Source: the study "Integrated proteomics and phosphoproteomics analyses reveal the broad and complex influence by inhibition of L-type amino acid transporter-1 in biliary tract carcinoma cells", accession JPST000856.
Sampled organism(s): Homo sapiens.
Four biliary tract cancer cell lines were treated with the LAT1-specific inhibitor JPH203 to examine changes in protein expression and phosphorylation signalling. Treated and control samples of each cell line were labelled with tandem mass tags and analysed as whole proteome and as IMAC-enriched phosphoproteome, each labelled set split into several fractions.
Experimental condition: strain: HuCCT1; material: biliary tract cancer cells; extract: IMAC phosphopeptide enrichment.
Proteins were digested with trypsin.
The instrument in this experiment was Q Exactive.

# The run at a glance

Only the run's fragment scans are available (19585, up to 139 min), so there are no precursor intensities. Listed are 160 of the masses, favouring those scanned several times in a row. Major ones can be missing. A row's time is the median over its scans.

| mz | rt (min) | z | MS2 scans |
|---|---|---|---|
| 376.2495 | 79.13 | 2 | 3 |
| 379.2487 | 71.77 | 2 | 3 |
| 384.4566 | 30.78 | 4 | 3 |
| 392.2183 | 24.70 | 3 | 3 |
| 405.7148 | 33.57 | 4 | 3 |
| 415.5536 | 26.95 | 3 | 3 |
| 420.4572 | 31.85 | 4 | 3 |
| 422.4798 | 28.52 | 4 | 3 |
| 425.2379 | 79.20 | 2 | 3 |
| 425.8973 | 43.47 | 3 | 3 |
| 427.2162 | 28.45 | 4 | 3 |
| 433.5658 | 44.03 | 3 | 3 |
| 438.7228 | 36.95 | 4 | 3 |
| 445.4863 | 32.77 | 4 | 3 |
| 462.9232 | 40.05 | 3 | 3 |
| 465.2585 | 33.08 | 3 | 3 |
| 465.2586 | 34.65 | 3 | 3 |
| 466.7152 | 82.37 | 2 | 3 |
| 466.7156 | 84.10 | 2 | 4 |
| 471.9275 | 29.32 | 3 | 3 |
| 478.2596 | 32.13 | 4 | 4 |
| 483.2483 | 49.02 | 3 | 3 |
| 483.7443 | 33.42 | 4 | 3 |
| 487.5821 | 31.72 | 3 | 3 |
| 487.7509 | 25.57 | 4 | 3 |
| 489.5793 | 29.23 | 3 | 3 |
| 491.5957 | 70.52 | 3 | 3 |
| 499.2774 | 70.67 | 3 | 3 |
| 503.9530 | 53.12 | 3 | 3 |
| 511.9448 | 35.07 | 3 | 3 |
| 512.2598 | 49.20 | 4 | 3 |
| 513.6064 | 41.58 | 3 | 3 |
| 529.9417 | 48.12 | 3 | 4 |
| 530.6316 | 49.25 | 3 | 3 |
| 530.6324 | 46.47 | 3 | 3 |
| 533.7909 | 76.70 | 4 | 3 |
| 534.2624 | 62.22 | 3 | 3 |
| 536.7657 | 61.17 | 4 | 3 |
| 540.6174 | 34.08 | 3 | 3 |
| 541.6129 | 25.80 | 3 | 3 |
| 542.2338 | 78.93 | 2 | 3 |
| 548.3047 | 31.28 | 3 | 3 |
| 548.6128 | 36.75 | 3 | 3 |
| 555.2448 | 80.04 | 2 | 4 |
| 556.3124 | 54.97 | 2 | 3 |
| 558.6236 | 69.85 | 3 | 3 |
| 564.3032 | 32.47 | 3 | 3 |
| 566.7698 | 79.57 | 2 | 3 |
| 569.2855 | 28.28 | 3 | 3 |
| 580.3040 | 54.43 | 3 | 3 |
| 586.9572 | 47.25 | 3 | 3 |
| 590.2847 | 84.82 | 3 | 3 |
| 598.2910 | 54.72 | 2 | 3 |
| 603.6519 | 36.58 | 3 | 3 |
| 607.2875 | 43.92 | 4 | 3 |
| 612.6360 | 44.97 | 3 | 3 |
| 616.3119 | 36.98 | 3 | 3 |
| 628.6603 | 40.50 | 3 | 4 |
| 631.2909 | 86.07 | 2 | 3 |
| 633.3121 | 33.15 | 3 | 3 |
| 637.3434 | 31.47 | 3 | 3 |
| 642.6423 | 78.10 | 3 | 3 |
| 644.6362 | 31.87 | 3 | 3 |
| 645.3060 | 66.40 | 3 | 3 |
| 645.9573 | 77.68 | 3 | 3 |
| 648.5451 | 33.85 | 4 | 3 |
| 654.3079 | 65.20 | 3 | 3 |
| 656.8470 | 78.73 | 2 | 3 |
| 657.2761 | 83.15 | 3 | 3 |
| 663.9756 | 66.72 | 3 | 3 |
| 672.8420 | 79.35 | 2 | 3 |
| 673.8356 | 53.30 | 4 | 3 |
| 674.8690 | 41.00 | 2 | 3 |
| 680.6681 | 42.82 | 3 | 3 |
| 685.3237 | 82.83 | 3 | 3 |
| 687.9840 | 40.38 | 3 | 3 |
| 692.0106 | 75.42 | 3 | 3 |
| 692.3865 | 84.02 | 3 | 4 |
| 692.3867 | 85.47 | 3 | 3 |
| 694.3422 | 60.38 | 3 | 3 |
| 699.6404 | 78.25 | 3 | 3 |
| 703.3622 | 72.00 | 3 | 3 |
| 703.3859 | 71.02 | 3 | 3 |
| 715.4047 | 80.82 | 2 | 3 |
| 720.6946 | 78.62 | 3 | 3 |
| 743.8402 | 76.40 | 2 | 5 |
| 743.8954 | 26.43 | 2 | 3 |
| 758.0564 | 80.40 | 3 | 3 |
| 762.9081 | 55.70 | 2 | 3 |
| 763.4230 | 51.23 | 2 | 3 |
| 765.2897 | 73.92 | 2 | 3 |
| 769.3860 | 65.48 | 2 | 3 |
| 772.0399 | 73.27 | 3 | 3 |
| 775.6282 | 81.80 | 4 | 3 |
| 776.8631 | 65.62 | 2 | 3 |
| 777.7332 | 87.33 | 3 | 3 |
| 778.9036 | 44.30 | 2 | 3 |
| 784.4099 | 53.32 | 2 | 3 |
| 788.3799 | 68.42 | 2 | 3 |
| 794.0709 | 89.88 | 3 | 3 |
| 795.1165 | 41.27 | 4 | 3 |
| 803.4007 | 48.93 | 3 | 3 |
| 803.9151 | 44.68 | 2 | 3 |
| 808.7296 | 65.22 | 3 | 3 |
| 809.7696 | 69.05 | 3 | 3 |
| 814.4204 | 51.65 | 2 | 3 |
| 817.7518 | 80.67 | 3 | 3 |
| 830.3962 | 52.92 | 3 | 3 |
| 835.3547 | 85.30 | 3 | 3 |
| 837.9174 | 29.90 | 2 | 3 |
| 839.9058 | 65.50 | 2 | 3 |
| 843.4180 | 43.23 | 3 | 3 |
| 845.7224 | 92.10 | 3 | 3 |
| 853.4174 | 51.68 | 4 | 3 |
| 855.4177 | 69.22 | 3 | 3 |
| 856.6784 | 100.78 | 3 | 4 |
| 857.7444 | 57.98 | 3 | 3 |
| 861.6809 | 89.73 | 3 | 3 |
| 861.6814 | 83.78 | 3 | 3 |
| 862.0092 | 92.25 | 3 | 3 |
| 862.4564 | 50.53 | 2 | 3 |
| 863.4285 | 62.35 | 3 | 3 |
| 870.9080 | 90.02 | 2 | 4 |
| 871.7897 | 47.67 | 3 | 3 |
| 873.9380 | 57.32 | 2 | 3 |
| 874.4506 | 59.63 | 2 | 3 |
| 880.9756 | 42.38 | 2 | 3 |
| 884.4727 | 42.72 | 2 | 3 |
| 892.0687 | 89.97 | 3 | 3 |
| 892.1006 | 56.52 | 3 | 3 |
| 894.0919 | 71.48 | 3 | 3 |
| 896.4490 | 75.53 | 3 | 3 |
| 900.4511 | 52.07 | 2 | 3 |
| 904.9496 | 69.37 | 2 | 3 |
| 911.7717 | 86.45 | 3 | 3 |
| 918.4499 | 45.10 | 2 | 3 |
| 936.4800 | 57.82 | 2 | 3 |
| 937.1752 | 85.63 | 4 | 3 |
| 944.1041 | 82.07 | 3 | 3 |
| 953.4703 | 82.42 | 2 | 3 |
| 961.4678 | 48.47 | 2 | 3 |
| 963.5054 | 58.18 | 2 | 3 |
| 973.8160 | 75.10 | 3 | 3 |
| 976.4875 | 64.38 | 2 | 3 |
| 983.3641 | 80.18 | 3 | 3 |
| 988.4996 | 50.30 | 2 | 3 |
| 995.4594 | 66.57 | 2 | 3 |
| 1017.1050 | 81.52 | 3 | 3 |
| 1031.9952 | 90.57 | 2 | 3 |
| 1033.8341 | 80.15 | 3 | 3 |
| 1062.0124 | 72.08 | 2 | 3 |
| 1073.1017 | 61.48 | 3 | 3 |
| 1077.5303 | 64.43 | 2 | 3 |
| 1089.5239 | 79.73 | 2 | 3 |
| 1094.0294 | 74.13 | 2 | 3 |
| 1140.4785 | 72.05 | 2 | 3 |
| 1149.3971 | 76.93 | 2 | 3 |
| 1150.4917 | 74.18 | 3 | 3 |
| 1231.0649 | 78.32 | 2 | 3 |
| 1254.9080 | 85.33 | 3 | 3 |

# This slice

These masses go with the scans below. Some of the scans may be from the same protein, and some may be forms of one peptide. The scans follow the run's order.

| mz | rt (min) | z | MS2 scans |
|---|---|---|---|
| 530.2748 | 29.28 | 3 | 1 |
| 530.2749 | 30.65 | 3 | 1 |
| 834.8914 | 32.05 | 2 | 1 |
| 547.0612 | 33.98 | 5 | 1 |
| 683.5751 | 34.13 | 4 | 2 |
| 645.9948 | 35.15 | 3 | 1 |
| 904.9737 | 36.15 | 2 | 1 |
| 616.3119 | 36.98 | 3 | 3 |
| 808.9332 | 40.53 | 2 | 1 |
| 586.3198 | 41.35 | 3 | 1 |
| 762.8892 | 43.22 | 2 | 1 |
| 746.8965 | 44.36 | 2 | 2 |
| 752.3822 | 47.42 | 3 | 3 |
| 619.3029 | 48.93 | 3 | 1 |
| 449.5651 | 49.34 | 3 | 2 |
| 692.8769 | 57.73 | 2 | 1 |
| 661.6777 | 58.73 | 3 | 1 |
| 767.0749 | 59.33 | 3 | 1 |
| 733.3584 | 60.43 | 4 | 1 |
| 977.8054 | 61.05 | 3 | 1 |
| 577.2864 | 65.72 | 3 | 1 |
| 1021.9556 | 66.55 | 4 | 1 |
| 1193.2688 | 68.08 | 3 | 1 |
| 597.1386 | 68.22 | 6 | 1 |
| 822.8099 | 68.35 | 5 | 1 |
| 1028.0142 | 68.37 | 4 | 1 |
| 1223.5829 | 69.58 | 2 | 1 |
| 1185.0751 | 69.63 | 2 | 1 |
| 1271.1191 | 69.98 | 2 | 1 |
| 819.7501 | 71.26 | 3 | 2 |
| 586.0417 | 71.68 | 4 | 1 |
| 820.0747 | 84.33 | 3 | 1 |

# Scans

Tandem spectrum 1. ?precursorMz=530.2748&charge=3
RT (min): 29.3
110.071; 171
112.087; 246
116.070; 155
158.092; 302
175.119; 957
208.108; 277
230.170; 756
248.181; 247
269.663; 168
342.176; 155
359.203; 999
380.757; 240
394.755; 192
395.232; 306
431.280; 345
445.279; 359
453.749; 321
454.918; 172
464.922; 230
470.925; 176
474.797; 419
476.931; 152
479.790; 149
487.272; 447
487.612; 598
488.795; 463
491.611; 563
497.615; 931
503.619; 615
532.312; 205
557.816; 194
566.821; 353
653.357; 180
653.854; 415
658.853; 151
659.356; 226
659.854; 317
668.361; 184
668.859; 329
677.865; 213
Annotation:
y3 359.203
y1 175.119
parent-H3PO4^3+ 497.615
tag ion 230.170
b6^2+ 488.795
b5^2+ 445.279
b8-H3PO4^2+ 566.821
y1-NH3 158.092
immonium R-NH3 112.087
b7^2+ 532.312
b4^2+ 394.755
y3-NH3 342.176
b6-H2O^2+ 479.790
Assignment: (tmt)-K(tmt)GGSTSSS(ph)PSR [85%]; alternatively (tmt)-K(tmt)GGSTS(ph)SSPSR [5%]
The fragments leave the site open.

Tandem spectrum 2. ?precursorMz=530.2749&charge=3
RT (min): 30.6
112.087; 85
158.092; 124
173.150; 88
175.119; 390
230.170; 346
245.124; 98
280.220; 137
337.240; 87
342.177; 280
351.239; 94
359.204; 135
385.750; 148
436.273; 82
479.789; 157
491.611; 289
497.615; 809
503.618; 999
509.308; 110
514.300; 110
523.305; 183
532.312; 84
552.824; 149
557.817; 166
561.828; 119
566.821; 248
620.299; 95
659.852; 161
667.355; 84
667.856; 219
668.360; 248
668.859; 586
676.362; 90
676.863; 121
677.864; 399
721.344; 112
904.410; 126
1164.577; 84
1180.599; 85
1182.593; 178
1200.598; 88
Annotation:
parent-H3PO4^3+ 497.615
y1 175.119
tag ion 230.170
y3-NH3 342.177
b8-H3PO4^2+ 566.821
b7-H3PO4^2+ 523.305
b6-H3PO4^2+ 479.789
b4-H3PO4^2+ 385.750
y3 359.204
y10-H3PO4 904.410
y1-NH3 158.092
y7 721.344
y2-NH3 245.124
y6 620.299
b3^2+ 351.239
immonium R-NH3 112.087
b5-H3PO4^2+ 436.273
Assignment: (tmt)-K(tmt)GGS(ph)TSSSPSR [98%]

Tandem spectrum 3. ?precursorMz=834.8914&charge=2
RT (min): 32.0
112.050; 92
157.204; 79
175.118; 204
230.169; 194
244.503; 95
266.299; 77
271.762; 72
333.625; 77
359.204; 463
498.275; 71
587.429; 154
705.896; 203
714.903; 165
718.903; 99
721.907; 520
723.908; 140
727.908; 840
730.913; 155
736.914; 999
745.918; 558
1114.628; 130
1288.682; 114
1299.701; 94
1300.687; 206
Annotation:
y3 359.204
y1 175.118
tag ion 230.169
b1 587.429
Assignment: (tmt)-K(tmt)GGS(ph)TSSS(ph)PSR [20%]; alternatively (tmt)-K(tmt)GGSTS(ph)SS(ph)PSR [20%]; alternatively (tmt)-K(tmt)GGSTSS(ph)S(ph)PSR [20%]; alternatively (tmt)-K(tmt)GGST(ph)SSS(ph)PSR [15%]
The fragments leave the site open.

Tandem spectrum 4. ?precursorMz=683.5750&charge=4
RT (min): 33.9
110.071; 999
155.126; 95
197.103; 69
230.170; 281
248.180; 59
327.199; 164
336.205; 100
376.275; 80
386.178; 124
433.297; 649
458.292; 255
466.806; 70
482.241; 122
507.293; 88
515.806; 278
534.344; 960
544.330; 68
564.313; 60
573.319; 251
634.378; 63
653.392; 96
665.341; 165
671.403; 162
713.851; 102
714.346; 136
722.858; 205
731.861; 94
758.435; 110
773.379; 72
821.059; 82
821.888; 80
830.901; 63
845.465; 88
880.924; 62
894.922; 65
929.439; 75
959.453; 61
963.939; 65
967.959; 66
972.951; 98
Annotation:
immonium H 110.071
y3 534.344
y2 433.297
tag ion 230.170
b5^2+ 515.806
b4^2+ 458.292
b6^2+ 573.319
b9-H3PO4^2+ 722.858
b8-H3PO4^2+ 665.341
y4-H2O^2+ 327.199
y4 671.403
y5 758.435
y4^2+ 336.205
y4-H2O 653.392
y6 845.465
b5-NH3^2+ 507.293
y1 376.275
b12-H3PO4^2+ 894.922
b11-H3PO4^2+ 830.901
b6-H2O^2+ 564.313
Assignment: (tmt)-GRK(tmt)DDDS(ph)DDESQSSHTGK(tmt) [95%]

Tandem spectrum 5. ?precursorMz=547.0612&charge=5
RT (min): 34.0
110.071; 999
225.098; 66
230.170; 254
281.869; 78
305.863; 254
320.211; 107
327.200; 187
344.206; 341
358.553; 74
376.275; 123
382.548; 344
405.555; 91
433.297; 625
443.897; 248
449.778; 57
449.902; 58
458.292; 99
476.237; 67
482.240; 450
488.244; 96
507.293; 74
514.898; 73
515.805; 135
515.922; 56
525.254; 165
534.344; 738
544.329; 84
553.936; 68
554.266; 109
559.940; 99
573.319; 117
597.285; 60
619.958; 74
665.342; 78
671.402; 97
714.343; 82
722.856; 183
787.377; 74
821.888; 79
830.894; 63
The same neutral mass as scan 4, in a different charge state and at about the same time. The peaks in common include that scan's b4^2+, b5^2+, b6^2+, y1, y2, y3 and y4.
Annotation:
immonium H 110.071
y3 534.344
y2 433.297
b6^3+ 382.548
b5^3+ 344.206
tag ion 230.170
b4^3+ 305.863
y4-H2O^2+ 327.200
b9-H3PO4^2+ 722.856
b5^2+ 515.805
y1 376.275
b6^2+ 573.319
b4^2+ 458.292
y4 671.402
b8-H3PO4^2+ 665.342
b10-H3PO4^2+ 787.377
b5-NH3^2+ 507.293
b9^3+ 514.898
internal SH 225.098
b11-H3PO4^2+ 830.894
b4-NH3^2+ 449.778
Assignment: (tmt)-GRK(tmt)DDDS(ph)DDESQSSHTGK(tmt) [99%]

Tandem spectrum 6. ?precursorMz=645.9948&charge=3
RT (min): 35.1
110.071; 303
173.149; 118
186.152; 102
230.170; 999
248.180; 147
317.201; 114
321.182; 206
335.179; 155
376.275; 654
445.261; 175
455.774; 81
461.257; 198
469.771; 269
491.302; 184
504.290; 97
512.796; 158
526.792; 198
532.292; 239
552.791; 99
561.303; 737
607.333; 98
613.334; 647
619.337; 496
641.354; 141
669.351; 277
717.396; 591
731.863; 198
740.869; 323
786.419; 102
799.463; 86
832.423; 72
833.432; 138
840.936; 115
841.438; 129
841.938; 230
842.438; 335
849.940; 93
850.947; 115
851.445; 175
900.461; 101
Annotation: none made
Assignment: none found

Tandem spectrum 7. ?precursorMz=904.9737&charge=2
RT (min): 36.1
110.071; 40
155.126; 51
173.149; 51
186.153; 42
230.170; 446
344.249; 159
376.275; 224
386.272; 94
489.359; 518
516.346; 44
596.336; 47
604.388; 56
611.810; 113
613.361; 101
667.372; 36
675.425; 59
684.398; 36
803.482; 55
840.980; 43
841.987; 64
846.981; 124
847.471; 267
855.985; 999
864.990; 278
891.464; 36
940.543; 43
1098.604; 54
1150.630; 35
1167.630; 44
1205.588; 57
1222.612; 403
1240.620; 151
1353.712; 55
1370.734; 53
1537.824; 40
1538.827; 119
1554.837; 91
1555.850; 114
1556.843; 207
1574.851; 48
Annotation:
parent-H3PO4^2+ 855.985
y2 489.359
tag ion 230.170
b10-H3PO4 1222.612
y1 376.275
b10-H3PO4^2+ 611.810
b4-H3PO4 613.361
b1 386.272
y4 675.425
y3 604.388
y5 803.482
y8 1098.604
y9-H3PO4 1167.630
a3 516.346
y6 940.543
immonium H 110.071
b5-H3PO4 684.398
Assignment: (tmt)-RSAS(ph)ASHQADIK(tmt) [85%]; alternatively (tmt)-RS(ph)ASASHQADIK(tmt) [5%]
The fragments leave the site open.

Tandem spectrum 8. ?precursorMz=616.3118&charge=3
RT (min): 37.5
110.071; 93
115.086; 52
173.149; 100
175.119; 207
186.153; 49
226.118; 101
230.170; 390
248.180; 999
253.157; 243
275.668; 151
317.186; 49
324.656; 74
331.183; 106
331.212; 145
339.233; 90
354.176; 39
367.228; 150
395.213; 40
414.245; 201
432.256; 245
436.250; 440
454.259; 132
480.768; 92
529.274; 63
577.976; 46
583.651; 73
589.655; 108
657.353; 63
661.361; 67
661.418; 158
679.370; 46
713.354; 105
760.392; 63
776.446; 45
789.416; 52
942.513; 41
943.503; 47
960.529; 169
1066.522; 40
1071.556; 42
Annotation:
b2-H2O 436.250
tag ion 230.170
y1 175.119
b1 367.228
b2 454.259
immonium H 110.071
a1 339.233
parent-H3PO4^3+ 583.651
Assignment: (tmt)-HSERS(ph)LS(ph)FLILR [15%]; alternatively (tmt)-HS(ph)ERS(ph)LSFLILR [5%]; alternatively (tmt)-HS(ph)ERSLS(ph)FLILR [5%]
The fragments leave the site open.

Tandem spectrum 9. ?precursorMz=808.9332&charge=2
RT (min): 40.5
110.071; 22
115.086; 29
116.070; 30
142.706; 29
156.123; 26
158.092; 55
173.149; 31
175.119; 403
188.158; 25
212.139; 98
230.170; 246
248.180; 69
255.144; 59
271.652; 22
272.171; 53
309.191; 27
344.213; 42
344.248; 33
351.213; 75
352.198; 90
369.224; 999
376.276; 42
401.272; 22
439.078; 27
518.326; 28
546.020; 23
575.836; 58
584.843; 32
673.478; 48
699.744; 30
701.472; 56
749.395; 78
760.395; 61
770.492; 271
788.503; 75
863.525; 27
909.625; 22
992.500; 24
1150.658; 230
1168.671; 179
Annotation:
y3 369.224
y1 175.119
b3-H3PO4 770.492
tag ion 230.170
b7-H3PO4 1150.658
y3-NH3 352.198
y7 749.395
y3-H2O 351.213
y2-NH3 255.144
b7-H3PO4^2+ 575.836
b2 701.472
y1-NH3 158.092
y2 272.171
a2 673.478
b1 344.213
b6-H3PO4^2+ 518.326
Assignment: (tmt)-NK(tmt)S(ph)PPADPPR [99%]

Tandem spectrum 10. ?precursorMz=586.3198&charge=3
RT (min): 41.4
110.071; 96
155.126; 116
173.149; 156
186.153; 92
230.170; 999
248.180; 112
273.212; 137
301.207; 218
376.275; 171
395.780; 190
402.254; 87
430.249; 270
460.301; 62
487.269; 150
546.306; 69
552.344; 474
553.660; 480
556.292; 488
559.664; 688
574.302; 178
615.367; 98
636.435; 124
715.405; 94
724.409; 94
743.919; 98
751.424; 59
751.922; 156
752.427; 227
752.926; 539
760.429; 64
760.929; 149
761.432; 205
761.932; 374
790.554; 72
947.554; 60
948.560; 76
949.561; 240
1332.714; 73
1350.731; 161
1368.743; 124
Annotation:
tag ion 230.170
b4-H3PO4 556.292
parent-H3PO4^3+ 553.660
y6^2+ 552.344
b2 430.249
b1 301.207
y3^2+ 395.780
y1 376.275
b3 487.269
a1 273.212
y8-H3PO4^2+ 615.367
a2 402.254
y3 790.554
y4^2+ 460.301
Assignment: (tmt)-AEGS(ph)PSEGK(tmt)K(tmt) [95%]; alternatively (tmt)-AEGSPS(ph)EGK(tmt)K(tmt) [5%]
The fragments leave the site open.

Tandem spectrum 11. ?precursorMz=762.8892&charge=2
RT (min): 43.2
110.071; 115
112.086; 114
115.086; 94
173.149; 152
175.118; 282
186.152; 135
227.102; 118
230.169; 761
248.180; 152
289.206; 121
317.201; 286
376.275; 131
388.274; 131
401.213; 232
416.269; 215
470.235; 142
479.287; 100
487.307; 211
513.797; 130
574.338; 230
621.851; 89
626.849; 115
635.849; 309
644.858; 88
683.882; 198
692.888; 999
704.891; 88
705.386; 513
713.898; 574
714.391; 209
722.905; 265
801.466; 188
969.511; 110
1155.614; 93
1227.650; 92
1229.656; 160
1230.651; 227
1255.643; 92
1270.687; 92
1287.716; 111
Annotation:
tag ion 230.169
parent-H3PO4^2+ 713.898
b1 317.201
y1 175.118
y3 401.213
b4 574.338
b2 416.269
b3 487.307
b6 801.466
y4-H3PO4 470.235
a2 388.274
b8-H3PO4^2+ 513.797
a1 289.206
b10-H3PO4^2+ 626.849
immonium R-NH3 112.086
b7^2+ 479.287
Assignment: (tmt)-SVASLNRS(ph)PER [99%]

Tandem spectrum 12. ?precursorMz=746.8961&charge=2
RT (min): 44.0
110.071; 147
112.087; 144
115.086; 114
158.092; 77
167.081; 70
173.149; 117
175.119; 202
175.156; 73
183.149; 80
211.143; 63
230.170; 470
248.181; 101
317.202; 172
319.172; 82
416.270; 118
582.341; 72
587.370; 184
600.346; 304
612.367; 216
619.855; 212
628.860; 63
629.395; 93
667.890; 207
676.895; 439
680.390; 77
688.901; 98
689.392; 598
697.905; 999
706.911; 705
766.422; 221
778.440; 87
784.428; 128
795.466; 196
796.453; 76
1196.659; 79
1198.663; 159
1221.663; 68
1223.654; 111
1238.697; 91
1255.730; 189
Annotation:
parent-H3PO4^2+ 697.905
tag ion 230.170
y6 600.346
y8-H3PO4 766.422
b4-NH3 612.367
y1 175.119
b6-H3PO4 795.466
b1 317.202
immonium R-NH3 112.087
b2 416.270
b4 629.395
y3 319.172
y1-NH3 158.092
Assignment: (tmt)-SVGRPS(ph)PLASGR [99%]

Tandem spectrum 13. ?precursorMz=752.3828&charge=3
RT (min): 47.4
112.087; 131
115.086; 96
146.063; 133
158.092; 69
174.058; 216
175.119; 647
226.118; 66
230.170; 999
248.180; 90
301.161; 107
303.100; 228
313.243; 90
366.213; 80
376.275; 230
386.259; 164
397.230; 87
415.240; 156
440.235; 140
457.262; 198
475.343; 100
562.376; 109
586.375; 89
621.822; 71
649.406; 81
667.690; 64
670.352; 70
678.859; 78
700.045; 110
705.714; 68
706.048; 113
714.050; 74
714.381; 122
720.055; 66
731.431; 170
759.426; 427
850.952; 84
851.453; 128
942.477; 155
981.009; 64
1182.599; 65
Annotation:
tag ion 230.170
y1 175.119
b4 759.426
b2 303.100
b1 174.058
y4-H3PO4 457.262
a4 731.431
a1 146.063
immonium R-NH3 112.087
b13^2+ isotope 851.453
internal EVK(tmt) 586.375
b13^2+ 850.952
y1-NH3 158.092
Assignment: (ac)-MEVK(tmt)PPPGRPQPDS(ph)GRR [90%]

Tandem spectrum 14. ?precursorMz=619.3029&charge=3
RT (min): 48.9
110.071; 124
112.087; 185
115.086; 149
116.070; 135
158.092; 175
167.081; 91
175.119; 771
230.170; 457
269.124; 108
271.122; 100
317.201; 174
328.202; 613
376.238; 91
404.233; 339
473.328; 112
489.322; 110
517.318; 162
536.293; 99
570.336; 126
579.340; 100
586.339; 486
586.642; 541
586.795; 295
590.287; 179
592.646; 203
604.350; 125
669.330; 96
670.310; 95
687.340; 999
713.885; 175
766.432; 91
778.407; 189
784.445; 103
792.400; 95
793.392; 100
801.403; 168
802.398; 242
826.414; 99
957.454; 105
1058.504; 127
Annotation:
y7 687.340
y1 175.119
parent-H3PO4^3+ 586.642
b4-H3PO4 586.339
tag ion 230.170
b2 404.233
y11^2+ 586.795
immonium R-NH3 112.087
y6 590.287
y1-NH3 158.092
b1 317.201
b3 517.318
y10-NH3 1058.504
a3 489.322
y9-NH3 957.454
b6-H3PO4 784.445
y8-NH3 826.414
b8-H3PO4^2+ 536.293
y7-H2O 669.330
b14-H3PO4^2+ 792.400
y7-NH3 670.310
a2 376.238
Assignment: (tmt)-SSLS(ph)PTMRPGTGAER [95%]

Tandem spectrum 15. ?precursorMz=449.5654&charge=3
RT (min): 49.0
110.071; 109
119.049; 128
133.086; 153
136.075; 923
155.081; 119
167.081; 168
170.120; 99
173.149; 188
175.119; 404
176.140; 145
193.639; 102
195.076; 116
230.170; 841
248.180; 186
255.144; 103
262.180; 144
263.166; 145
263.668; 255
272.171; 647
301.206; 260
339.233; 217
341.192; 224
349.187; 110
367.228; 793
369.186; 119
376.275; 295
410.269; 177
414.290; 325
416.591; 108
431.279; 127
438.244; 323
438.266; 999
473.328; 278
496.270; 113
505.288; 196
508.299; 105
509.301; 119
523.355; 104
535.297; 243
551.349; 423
Annotation:
b2 438.266
immonium Y 136.075
tag ion 230.170
b1 367.228
y2 272.171
b3 551.349
y1 175.119
y4-H3PO4 438.244
y5-H3PO4 535.297
y3-H3PO4 341.192
a1 339.233
a2 410.269
immonium H 110.071
a3 523.355
y2-NH3 255.144
Assignment: (tmt)-HALYPPS(ph)PR [99%]

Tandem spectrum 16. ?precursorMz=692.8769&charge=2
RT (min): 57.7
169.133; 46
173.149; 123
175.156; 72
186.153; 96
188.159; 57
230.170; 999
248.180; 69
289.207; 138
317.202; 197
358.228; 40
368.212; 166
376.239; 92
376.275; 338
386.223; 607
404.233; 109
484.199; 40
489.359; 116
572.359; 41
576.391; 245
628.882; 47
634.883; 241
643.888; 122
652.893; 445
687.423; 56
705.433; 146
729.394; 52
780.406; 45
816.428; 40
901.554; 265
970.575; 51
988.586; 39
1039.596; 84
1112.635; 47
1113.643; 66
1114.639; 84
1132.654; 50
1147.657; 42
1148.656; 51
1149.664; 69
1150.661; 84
Annotation:
tag ion 230.170
b2-H3PO4 386.223
y1 376.275
y6 901.554
y3 576.391
b1 317.202
y4 705.433
a1 289.207
parent-H3PO4^2+ 643.888
y2 489.359
y4-H2O 687.423
y7-H3PO4 970.575
b2 484.199
Assignment: (tmt)-SS(ph)PVESLK(tmt) [99%]

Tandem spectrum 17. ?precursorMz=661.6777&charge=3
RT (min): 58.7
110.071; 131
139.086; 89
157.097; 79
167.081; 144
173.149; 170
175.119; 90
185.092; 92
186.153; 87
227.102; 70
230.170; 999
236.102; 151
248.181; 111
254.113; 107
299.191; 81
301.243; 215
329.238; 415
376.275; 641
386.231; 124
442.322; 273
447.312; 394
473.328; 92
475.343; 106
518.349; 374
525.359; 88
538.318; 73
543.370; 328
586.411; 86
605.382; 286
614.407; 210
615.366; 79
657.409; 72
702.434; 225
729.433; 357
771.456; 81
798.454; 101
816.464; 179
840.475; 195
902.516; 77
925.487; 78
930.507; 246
Annotation:
tag ion 230.170
y1 376.275
b1 329.238
y2 447.312
y3 518.349
b5 729.433
b3 543.370
y4 605.382
b2 442.322
y5 702.434
a1 301.243
b4 614.407
internal PS-H2O 167.081
y6-H2O^2+ 386.231
b6-H3PO4 798.454
internal PS 185.092
b3-H2O 525.359
a4 586.411
y6-H2O 771.456
internal PS-CO 157.097
Assignment: (tmt)-VLTAN(deam)S(ph)NPSSPSAAK(tmt) [75%]; alternatively (tmt)-VLTANSNPSS(ph)PSAAK(tmt) with an M+1 precursor [10%]

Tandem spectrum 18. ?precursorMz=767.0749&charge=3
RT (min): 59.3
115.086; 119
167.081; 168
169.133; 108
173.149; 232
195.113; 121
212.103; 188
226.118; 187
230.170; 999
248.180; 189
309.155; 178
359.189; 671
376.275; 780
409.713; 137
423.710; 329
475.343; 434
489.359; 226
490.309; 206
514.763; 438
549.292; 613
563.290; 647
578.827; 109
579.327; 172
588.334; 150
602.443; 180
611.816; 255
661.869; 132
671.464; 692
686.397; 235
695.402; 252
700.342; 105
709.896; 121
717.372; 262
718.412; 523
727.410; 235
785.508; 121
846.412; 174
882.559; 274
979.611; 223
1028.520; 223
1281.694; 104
Annotation:
tag ion 230.170
y1 376.275
y4 671.464
b4^2+ 359.189
b8-H3PO4^2+ 563.290
b7-H3PO4^2+ 514.763
y2 475.343
b5^2+ 423.710
y6 882.559
b4 717.372
b9-H3PO4^2+ 611.816
y11^2+ 727.410
y7 979.611
b7-H3PO4 1028.520
y7^2+ 490.309
internal PN 212.103
internal PPN 309.155
b5 846.412
internal PP 195.113
y5 785.508
b4-NH3 700.342
Assignment: (tmt)-SREDEIS(ph)PPPPNPVVK(tmt) [99%]

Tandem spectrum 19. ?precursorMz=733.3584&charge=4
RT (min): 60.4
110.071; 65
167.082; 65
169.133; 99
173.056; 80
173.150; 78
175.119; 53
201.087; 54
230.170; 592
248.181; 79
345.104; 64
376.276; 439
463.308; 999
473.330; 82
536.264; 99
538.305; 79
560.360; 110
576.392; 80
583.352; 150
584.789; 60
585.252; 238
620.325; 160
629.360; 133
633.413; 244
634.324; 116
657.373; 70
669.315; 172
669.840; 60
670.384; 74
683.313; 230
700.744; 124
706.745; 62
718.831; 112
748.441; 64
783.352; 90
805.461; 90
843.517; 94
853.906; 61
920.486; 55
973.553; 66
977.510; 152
Annotation:
y2 463.308
tag ion 230.170
y1 376.276
y4 633.413
b8^2+ 585.252
b10^2+ 683.313
y8 977.510
b3-H3PO4 583.352
b10-H3PO4^2+ 634.324
b11^2+ 718.831
b8-H3PO4^2+ 536.264
b12^2+ 783.352
y6 805.461
internal GN(deam) 173.056
y3 576.392
b4-H3PO4 670.384
internal GN(deam)GD 345.104
y5 748.441
b11-H3PO4^2+ 669.840
b9-H3PO4^2+ 584.789
y7 920.486
internal AE 201.087
Assignment: (tmt)-RQS(ph)SPSC(cam)GPVAETSSIGN(deam)GDGISK(tmt) [85%]

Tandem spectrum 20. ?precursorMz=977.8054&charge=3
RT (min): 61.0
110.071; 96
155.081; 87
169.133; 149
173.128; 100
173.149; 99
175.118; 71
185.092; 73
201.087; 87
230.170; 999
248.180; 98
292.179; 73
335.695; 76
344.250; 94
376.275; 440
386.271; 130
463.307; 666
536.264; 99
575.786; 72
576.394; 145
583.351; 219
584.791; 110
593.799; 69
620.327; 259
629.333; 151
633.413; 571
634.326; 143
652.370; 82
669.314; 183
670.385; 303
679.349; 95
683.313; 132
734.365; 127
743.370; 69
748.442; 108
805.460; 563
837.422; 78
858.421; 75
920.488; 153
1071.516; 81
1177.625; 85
Annotation:
tag ion 230.170
y2 463.307
y4 633.413
y6 805.460
y1 376.275
b4-H3PO4 670.385
b3-H3PO4 583.351
y3 576.394
b10-H3PO4^2+ 634.326
b10^2+ 683.313
b1 386.271
b12-H3PO4^2+ 734.365
b9-H3PO4^2+ 584.791
y5 748.442
b8-H3PO4^2+ 536.264
internal GP 155.081
internal AE 201.087
b8-H3PO4 1071.516
b4-H3PO4^2+ 335.695
internal SP 185.092
b3-H3PO4^2+ 292.179
Assignment: (tmt)-RQS(ph)SPSC(cam)GPVAETSSIGNGDGISK(tmt) with an M+2 precursor [80%]; alternatively (tmt)-RQSS(ph)PSC(cam)GPVAETSSIGNGDGISK(tmt) with an M+2 precursor [20%]
The fragments leave the site open.

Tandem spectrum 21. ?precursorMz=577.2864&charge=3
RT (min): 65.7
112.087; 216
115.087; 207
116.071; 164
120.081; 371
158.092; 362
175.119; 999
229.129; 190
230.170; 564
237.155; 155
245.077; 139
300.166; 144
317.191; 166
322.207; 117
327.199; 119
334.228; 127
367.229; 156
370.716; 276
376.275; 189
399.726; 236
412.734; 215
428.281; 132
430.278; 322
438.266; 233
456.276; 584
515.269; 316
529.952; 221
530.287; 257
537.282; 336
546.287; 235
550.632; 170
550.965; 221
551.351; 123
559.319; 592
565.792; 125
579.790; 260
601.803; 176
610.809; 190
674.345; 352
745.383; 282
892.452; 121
Annotation:
y1 175.119
y5 559.319
b2-NH3 456.276
tag ion 230.170
immonium F 120.081
y1-NH3 158.092
y6 674.345
b8-H3PO4^2+ 537.282
y4 430.278
y7 745.383
b5-H3PO4^2+ 370.716
immonium R-NH3 112.087
y2-NH3 229.129
b9-H3PO4^2+ 601.803
y3 317.191
b2^2+ 237.155
y3-NH3 300.166
internal DE 245.077
y8 892.452
b4-H3PO4^2+ 327.199
Assignment: (tmt)-SRPT(ph)SFADELAAR [90%]; alternatively (tmt)-SRPTS(ph)FADELAAR [10%]
The fragments leave the site open.

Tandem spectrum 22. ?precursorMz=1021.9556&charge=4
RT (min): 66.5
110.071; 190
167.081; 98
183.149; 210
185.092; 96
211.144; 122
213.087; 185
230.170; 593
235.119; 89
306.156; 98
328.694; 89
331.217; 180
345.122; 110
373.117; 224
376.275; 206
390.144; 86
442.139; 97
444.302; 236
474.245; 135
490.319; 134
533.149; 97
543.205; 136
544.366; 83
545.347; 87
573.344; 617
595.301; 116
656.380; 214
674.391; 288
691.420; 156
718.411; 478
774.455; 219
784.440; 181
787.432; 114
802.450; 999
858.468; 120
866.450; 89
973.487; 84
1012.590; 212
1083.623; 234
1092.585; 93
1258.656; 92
Annotation:
b5 802.450
b3 573.344
tag ion 230.170
y4 718.411
b4 674.391
b2 444.302
b8 1083.623
internal PDC(cam) 373.117
a5 774.455
b4-H2O 656.380
b7 1012.590
internal PL-CO 183.149
y1 376.275
immonium H 110.071
internal PD 213.087
b5-H2O 784.440
b1 331.217
internal PSDQD 543.205
internal PAPAH 474.245
y2 490.319
internal PL 211.144
y6-H3PO4 858.468
y5-H3PO4 787.432
internal C(cam)PS 345.122
internal PS-H2O 167.081
internal PAH 306.156
internal PDC(cam)C(cam) 533.149
internal PS 185.092
y8-H3PO4 1092.585
internal HP 235.119
a3 545.347
Assignment: (tmt)-TLETQPLAPDC(cam)C(cam)PSDQDPAPAHPS(ph)PHAS(ph)PMNK(tmt) [75%]; alternatively (tmt)-TLETQPLAPDC(cam)C(cam)PS(ph)DQDPAPAHPSPHAS(ph)PMNK(tmt) [15%]
The fragments leave the site open.

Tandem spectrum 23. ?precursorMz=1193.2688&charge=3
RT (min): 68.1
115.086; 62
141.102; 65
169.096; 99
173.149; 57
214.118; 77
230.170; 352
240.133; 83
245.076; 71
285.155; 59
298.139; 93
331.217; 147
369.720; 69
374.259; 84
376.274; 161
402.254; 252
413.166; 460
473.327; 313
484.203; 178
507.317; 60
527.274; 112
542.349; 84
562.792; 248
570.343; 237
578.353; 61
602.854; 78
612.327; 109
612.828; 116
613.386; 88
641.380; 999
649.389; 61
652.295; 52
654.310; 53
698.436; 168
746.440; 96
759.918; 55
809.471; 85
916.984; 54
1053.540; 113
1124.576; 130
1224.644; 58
Annotation:
b5 641.380
internal PAED 413.166
tag ion 230.170
y2 473.327
b2 402.254
b4 570.343
internal PAEDA 484.203
y4 698.436
y1 376.274
b1 331.217
b10 1124.576
b9 1053.540
internal AP 169.096
internal PAE 298.139
a5 613.386
b7 809.471
a2 374.259
a4 542.349
internal APA 240.133
y9-H3PO4^2+ 602.854
internal AAA 214.118
internal ED 245.076
internal AP-CO 141.102
internal AAAA 285.155
Assignment: (tmt)-TAPAAPAEDAVAAAAAAPSEPSEPSRPS(ph)PQPK(tmt) [70%]; alternatively (tmt)-TAPAAPAEDAVAAAAAAPSEPSEPS(ph)RPSPQPK(tmt) [15%]
The fragments leave the site open.

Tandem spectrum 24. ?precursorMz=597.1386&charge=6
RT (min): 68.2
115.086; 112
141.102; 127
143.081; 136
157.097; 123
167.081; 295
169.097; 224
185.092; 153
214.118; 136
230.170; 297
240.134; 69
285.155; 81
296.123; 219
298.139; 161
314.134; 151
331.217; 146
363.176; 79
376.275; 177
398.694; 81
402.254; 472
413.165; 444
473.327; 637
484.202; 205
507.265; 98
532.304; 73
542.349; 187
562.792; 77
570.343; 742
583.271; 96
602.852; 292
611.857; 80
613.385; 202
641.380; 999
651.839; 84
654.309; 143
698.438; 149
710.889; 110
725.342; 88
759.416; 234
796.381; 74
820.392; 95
Annotation:
b5 641.380
b4 570.343
y2 473.327
b2 402.254
internal PAED 413.165
tag ion 230.170
internal PS-H2O 167.081
y9-H3PO4^2+ 602.852
y12-H3PO4^2+ 759.416
internal AP 169.097
internal PSE-H2O 296.123
internal PAEDA 484.202
a5 613.385
a4 542.349
y1 376.275
internal PAE 298.139
internal PS 185.092
internal PSE 314.134
y4 698.438
b1 331.217
internal AA 143.081
internal AAA 214.118
internal AP-CO 141.102
internal PS-CO 157.097
internal AA-CO 115.086
y11-H3PO4^2+ 710.889
internal PAEDAV 583.271
y9^2+ 651.839
internal AAAA 285.155
internal APA 240.134
Assignment: (tmt)-TAPAAPAEDAVAAAAAAPSEPSEPSRPS(ph)PQPK(tmt) [70%]; alternatively (tmt)-TAPAAPAEDAVAAAAAAPSEPSEPS(ph)RPSPQPK(tmt) [15%]
The fragments leave the site open.

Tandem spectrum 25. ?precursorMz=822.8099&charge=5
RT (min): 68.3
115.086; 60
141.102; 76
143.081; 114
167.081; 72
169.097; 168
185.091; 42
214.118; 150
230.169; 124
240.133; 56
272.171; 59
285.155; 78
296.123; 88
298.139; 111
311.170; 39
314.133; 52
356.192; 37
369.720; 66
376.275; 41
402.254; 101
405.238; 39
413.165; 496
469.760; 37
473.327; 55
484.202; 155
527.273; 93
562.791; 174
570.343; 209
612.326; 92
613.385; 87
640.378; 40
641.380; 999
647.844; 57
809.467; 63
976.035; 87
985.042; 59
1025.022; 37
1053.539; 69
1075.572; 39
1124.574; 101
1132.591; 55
Annotation:
b5 641.380
internal PAED 413.165
b4 570.343
internal PAEDA 484.202
internal AAA 214.118
tag ion 230.169
internal PAE 298.139
b2 402.254
b10 1124.574
internal PSE-H2O 296.123
a5 613.385
internal AAAA 285.155
b9 1053.539
b7 809.467
internal APA 240.133
internal PSE 314.133
internal APAA 311.170
y16-H3PO4^2+ 1025.022
Assignment: (tmt)-TAPAAPAEDAVAAAAAAPSEPSEPSRPS(ph)PQPK(tmt)PRT(ph)P with an M+1 precursor [15%]; alternatively (tmt)-TAPAAPAEDAVAAAAAAPS(ph)EPSEPSRPS(ph)PQPK(tmt)PRTP with an M+1 precursor [10%]; alternatively (tmt)-TAPAAPAEDAVAAAAAAPS(ph)EPSEPSRPSPQPK(tmt)PRT(ph)P with an M+1 precursor [5%]; alternatively (tmt)-TAPAAPAEDAVAAAAAAPSEPS(ph)EPSRPS(ph)PQPK(tmt)PRTP with an M+1 precursor [5%]
The fragments leave the site open.

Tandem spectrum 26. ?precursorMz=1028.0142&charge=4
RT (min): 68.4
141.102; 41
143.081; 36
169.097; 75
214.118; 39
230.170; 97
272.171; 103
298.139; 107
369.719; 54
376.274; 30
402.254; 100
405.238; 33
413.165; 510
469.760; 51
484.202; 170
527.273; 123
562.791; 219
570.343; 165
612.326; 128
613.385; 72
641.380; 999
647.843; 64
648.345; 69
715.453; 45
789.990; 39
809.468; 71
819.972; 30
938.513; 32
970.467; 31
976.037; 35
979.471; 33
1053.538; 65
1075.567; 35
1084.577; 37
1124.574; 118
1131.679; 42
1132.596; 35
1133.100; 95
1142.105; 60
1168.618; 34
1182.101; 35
Annotation:
b5 641.380
internal PAED 413.165
internal PAEDA 484.202
b4 570.343
b10 1124.574
internal PAE 298.139
b2 402.254
tag ion 230.170
a5 613.385
b7 809.468
b9 1053.538
y8-H3PO4 1131.679
internal AAA 214.118
y7 1132.596
b8 938.513
Assignment: (tmt)-TAPAAPAEDAVAAAAAAPSEPSEPSRPS(ph)PQPK(tmt)PRT(ph)P [50%]; alternatively (tmt)-TAPAAPAEDAVAAAAAAPSEPSEPS(ph)RPSPQPK(tmt)PRT(ph)P [10%]; alternatively (tmt)-TAPAAPAEDAVAAAAAAPS(ph)EPSEPSRPSPQPK(tmt)PRT(ph)P [10%]; alternatively (tmt)-TAPAAPAEDAVAAAAAAPSEPS(ph)EPSRPSPQPK(tmt)PRT(ph)P [10%]
The fragments leave the site open.

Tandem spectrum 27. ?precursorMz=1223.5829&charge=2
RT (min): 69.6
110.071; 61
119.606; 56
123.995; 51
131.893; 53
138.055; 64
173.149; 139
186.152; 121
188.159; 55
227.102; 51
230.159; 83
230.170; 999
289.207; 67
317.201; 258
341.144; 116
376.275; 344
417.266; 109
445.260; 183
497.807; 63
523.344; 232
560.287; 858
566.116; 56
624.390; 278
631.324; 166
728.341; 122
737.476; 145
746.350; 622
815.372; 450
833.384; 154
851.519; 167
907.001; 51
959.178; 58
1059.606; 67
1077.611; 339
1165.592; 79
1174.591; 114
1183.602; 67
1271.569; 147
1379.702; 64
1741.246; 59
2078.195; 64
Annotation:
tag ion 230.170
b3 560.287
b5 746.350
b6-H2O 815.372
y1 376.275
y7 1077.611
y3 624.390
b1 317.201
y2 523.344
b2 445.260
y5 851.519
b4 631.324
b6 833.384
b12-H3PO4 1271.569
y4 737.476
b5-H2O 728.341
internal PEN 341.144
parent-H3PO4^2+ 1174.591
a2 417.266
a1 289.207
y7-H2O 1059.606
internal PE 227.102
Assignment: (tmt)-SQDADSPGS(ph)SGAPENLTFK(tmt) [45%]; alternatively (tmt)-SQDADSPGSS(ph)GAPENLTFK(tmt) [45%]; alternatively (tmt)-SQDADS(ph)PGSSGAPENLTFK(tmt) [10%]
The fragments leave the site open.

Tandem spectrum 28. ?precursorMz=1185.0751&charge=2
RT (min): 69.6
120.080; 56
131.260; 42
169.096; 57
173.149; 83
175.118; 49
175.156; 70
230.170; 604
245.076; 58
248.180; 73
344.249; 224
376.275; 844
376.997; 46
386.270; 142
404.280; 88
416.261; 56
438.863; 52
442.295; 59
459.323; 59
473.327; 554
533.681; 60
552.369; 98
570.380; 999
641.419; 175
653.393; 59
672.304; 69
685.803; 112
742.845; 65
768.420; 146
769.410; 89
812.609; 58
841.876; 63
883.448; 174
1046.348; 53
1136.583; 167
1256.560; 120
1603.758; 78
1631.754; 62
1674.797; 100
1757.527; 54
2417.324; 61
Annotation:
y3 570.380
y1 376.275
tag ion 230.170
y2 473.327
y4 641.419
b6-H3PO4 883.448
b5-H3PO4 768.420
b1 386.270
b9-H3PO4 1256.560
b10-H3PO4^2+ 685.803
y3-H2O 552.369
b4-H3PO4 653.393
internal DE 245.076
internal AP 169.096
immonium F 120.080
Assignment: (tmt)-RT(ph)PSDDEEDNLFAPPK(tmt) [55%]; alternatively (tmt)-RTPS(ph)DDEEDNLFAPPK(tmt) [40%]
The fragments leave the site open.

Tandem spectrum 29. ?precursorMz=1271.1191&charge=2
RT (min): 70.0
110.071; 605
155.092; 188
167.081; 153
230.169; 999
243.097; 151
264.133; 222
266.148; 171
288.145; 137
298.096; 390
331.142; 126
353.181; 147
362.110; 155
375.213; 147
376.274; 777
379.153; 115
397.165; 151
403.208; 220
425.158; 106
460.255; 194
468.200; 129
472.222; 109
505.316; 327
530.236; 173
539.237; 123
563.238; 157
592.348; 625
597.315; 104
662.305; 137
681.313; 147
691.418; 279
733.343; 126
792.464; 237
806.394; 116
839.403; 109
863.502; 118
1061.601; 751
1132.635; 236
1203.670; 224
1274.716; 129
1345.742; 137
Annotation:
tag ion 230.169
y1 376.274
y8 1061.601
y3 592.348
immonium H 110.071
internal HC(cam) 298.096
y2 505.316
y4 691.418
y5 792.464
y9 1132.635
y10 1203.670
internal PPS(ph) 362.110
internal VHC(cam) 397.165
b2 243.097
y12 1345.742
y11 1274.716
internal HC(cam)VA 468.200
internal C(cam)VA 331.142
y6 863.502
b8-H3PO4 839.403
Assignment: (ac)-AEPPS(ph)PVHC(cam)VAAAAPTATVSEK(tmt) [99%]

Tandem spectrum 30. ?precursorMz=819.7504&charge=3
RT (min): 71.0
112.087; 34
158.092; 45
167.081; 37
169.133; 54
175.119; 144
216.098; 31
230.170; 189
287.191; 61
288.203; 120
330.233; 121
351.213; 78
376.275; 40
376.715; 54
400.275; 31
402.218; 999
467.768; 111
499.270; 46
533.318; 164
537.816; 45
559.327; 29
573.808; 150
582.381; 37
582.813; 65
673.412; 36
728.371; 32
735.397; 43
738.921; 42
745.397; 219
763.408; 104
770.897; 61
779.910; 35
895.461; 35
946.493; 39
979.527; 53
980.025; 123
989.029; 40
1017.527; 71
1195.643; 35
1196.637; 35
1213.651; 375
Annotation:
b2 402.218
y12 1213.651
tag ion 230.170
b9-H3PO4^2+ 573.808
y1 175.119
y2 288.203
b7-H3PO4^2+ 467.768
internal PPR 351.213
y10 1017.527
b1 287.191
b5^2+ 376.715
y19-H3PO4^2+ 979.527
b3 499.270
y1-NH3 158.092
b5-NH3 735.397
y9 946.493
y12-H2O isotope 1196.637
y12-H2O 1195.643
immonium R-NH3 112.087
internal SQ 216.098
Assignment: (tmt)-GDPPRLS(ph)PDPVAGSAVSQELR [99%]

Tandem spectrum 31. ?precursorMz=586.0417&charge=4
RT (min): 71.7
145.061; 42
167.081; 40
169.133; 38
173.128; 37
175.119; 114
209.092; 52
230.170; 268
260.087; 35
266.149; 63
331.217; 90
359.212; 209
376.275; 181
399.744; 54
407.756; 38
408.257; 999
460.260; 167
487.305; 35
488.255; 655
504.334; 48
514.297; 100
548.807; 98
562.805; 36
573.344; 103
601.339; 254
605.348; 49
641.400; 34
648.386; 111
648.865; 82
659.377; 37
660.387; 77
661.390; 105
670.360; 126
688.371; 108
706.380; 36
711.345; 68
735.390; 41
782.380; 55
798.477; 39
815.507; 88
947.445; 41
Annotation:
y4^2+ 408.257
b2 488.255
tag ion 230.170
b3 601.339
b1 359.212
a2 460.260
b4-H2O 670.360
y1 175.119
b4 688.371
a3 573.344
y6^2+ 514.297
y7-H3PO4^2+ 548.807
a1 331.217
y4 815.507
y9-H3PO4^2+ 648.865
y4-NH3^2+ 399.744
y8-H3PO4^2+ 605.348
internal SG 145.061
b7 947.445
y4-NH3 798.477
y10-H3PO4^2+ 706.380
internal SGD 260.087
internal PWK(tmt) 641.400
Assignment: (tmt)-EELSSGDSLS(ph)PDPWK(tmt)R [99%]

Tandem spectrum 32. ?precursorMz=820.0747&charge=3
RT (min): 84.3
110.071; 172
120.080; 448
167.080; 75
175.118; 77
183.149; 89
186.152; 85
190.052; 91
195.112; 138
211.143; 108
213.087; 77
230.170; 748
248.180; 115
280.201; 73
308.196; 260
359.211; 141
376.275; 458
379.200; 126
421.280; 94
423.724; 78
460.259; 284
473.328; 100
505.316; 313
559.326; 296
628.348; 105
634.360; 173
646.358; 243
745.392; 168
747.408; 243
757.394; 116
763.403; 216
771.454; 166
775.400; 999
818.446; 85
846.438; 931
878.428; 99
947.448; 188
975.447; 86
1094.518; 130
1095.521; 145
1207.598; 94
Annotation:
b5 775.400
b6 846.438
tag ion 230.170
y1 376.275
immonium F 120.080
y2 505.316
b3 559.326
b2 460.259
internal PPL 308.196
a5 747.408
b4 646.358
y4 763.403
y6-H3PO4 947.448
y3 634.360
y4-H2O 745.392
y7-H3PO4 isotope 1095.521
b1 359.211
internal PP 195.112
y7-H3PO4 1094.518
b5-H2O 757.394
internal PL 211.143
b4-H2O 628.348
y5 878.428
y8-H3PO4 1207.598
internal PPLL 421.280
internal PL-CO 183.149
a6 818.446
Assignment: (tmt)-ETVSEAPPLLFS(ph)DEEEK(tmt) [99%]

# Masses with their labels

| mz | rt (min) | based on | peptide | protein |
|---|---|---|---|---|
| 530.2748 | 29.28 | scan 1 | (tmt)-K(tmt)GGSTSSS(ph)PSR (site uncertain) | LBR |
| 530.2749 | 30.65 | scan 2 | (tmt)-K(tmt)GGS(ph)TSSSPSR | LBR |
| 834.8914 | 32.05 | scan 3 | (tmt)-K(tmt)GGS(ph)TSSS(ph)PSR (only a guess) | LBR, if the peptide is right |
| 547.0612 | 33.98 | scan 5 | (tmt)-GRK(tmt)DDDS(ph)DDESQSSHTGK(tmt) | UFL1 |
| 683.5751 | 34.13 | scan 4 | (tmt)-GRK(tmt)DDDS(ph)DDESQSSHTGK(tmt) | UFL1 |
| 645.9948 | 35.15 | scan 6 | unknown | - |
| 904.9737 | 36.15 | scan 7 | (tmt)-RSAS(ph)ASHQADIK(tmt) (site uncertain) | LBR |
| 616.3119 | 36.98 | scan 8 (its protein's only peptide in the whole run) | (tmt)-HSERS(ph)LS(ph)FLILR (only a guess) | GLS2, if the peptide is right (rests on one peptide) |
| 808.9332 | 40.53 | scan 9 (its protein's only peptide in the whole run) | (tmt)-NK(tmt)S(ph)PPADPPR | BUB1B (rests on one peptide) |
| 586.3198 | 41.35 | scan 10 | (tmt)-AEGS(ph)PSEGK(tmt)K(tmt) (site uncertain) | RRBP1 |
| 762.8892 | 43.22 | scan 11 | (tmt)-SVASLNRS(ph)PER | PTPN13 |
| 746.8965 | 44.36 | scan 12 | (tmt)-SVGRPS(ph)PLASGR | USP6NL |
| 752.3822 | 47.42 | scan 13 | (ac)-MEVK(tmt)PPPGRPQPDS(ph)GRR | HNRNPA3 |
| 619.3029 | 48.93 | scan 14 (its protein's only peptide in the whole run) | (tmt)-SSLS(ph)PTMRPGTGAER | PRPF40A (or a close relative) (rests on one peptide) |
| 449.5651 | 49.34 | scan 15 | (tmt)-HALYPPS(ph)PR | USP6NL |
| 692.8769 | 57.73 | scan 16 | (tmt)-SS(ph)PVESLK(tmt) | EIF4ENIF1 |
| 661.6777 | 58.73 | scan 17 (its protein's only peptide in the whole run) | (tmt)-VLTAN(deam)S(ph)NPSSPSAAK(tmt) (modification uncertain) | MRGBP (rests on one peptide) |
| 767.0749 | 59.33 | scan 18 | (tmt)-SREDEIS(ph)PPPPNPVVK(tmt) | PRKAR1A |
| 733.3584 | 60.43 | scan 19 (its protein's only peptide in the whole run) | (tmt)-RQS(ph)SPSC(cam)GPVAETSSIGN(deam)GDGISK(tmt) | MAP4K5 (rests on one peptide) |
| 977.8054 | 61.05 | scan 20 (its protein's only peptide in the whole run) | (tmt)-RQS(ph)SPSC(cam)GPVAETSSIGNGDGISK(tmt) with an M+2 precursor (site uncertain) | MAP4K5 (rests on one peptide) |
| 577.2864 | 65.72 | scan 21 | (tmt)-SRPT(ph)SFADELAAR (site uncertain) | WASHC2A (or a close relative) |
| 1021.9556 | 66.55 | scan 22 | (tmt)-TLETQPLAPDC(cam)C(cam)PSDQDPAPAHPS(ph)PHAS(ph)PMNK(tmt) (site uncertain) | WRAP53 |
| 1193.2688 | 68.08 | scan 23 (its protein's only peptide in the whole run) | (tmt)-TAPAAPAEDAVAAAAAAPSEPSEPSRPS(ph)PQPK(tmt) (site uncertain) | PHLDA2 (rests on one peptide) |
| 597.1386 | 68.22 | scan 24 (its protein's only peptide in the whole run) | (tmt)-TAPAAPAEDAVAAAAAAPSEPSEPSRPS(ph)PQPK(tmt) (site uncertain) | PHLDA2 (rests on one peptide) |
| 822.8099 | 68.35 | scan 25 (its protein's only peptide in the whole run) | (tmt)-TAPAAPAEDAVAAAAAAPSEPSEPSRPS(ph)PQPK(tmt)PRT(ph)P with an M+1 precursor (only a guess) | PHLDA2, if the peptide is right (rests on one peptide) |
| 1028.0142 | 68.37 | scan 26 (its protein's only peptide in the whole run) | (tmt)-TAPAAPAEDAVAAAAAAPSEPSEPSRPS(ph)PQPK(tmt)PRT(ph)P (site uncertain) | PHLDA2 (rests on one peptide) |
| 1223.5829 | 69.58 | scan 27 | (tmt)-SQDADSPGS(ph)SGAPENLTFK(tmt) (site uncertain) | AFDN |
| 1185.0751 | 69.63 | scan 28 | (tmt)-RT(ph)PSDDEEDNLFAPPK(tmt) (site uncertain) | WASHC2A (or a close relative) |
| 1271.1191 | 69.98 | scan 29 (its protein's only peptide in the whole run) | (ac)-AEPPS(ph)PVHC(cam)VAAAAPTATVSEK(tmt) | RSBN1L (rests on one peptide) |
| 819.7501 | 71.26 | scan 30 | (tmt)-GDPPRLS(ph)PDPVAGSAVSQELR | WRAP53 |
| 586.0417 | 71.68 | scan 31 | (tmt)-EELSSGDSLS(ph)PDPWK(tmt)R | AFDN |
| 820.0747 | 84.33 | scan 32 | (tmt)-ETVSEAPPLLFS(ph)DEEEK(tmt) | WASHC2A (or a close relative) |

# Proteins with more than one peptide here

- Scans 1, 2 and 7: 2 peptides of Delta(14)-sterol reductase LBR (LBR, Q14739). These scans cover residues 64-74 and 96-107 of its 615 residues. Scan 3 may belong here too.
- Scans 12 and 15: 2 peptides of USP6 N-terminal-like protein (USP6NL, Q92738). These scans cover residues 391-402 and 579-587 of its 828 residues.
- Scans 21, 28 and 32: 3 peptides of WASH complex subunit 2A (WASHC2A, Q641Q2). These scans cover residues 284-296, 330-345 and 717-733 of its 1341 residues. Each could also come from a close relative.
- Scans 22 and 30: 2 peptides of Telomerase Cajal body protein 1 (WRAP53, Q9BUR4). These scans cover residues 3-34 and 48-68 of its 548 residues.
- Scans 23, 24 and 26: 2 peptides of Pleckstrin homology-like domain family A member 2 (PHLDA2, Q53GA4). These scans cover residues 117-152 of its 152 residues. Scan 25 may belong here too.
- Scans 27 and 31: 2 peptides of Afadin (AFDN, P55196). These scans cover residues 1503-1518 and 1774-1792 of its 1824 residues.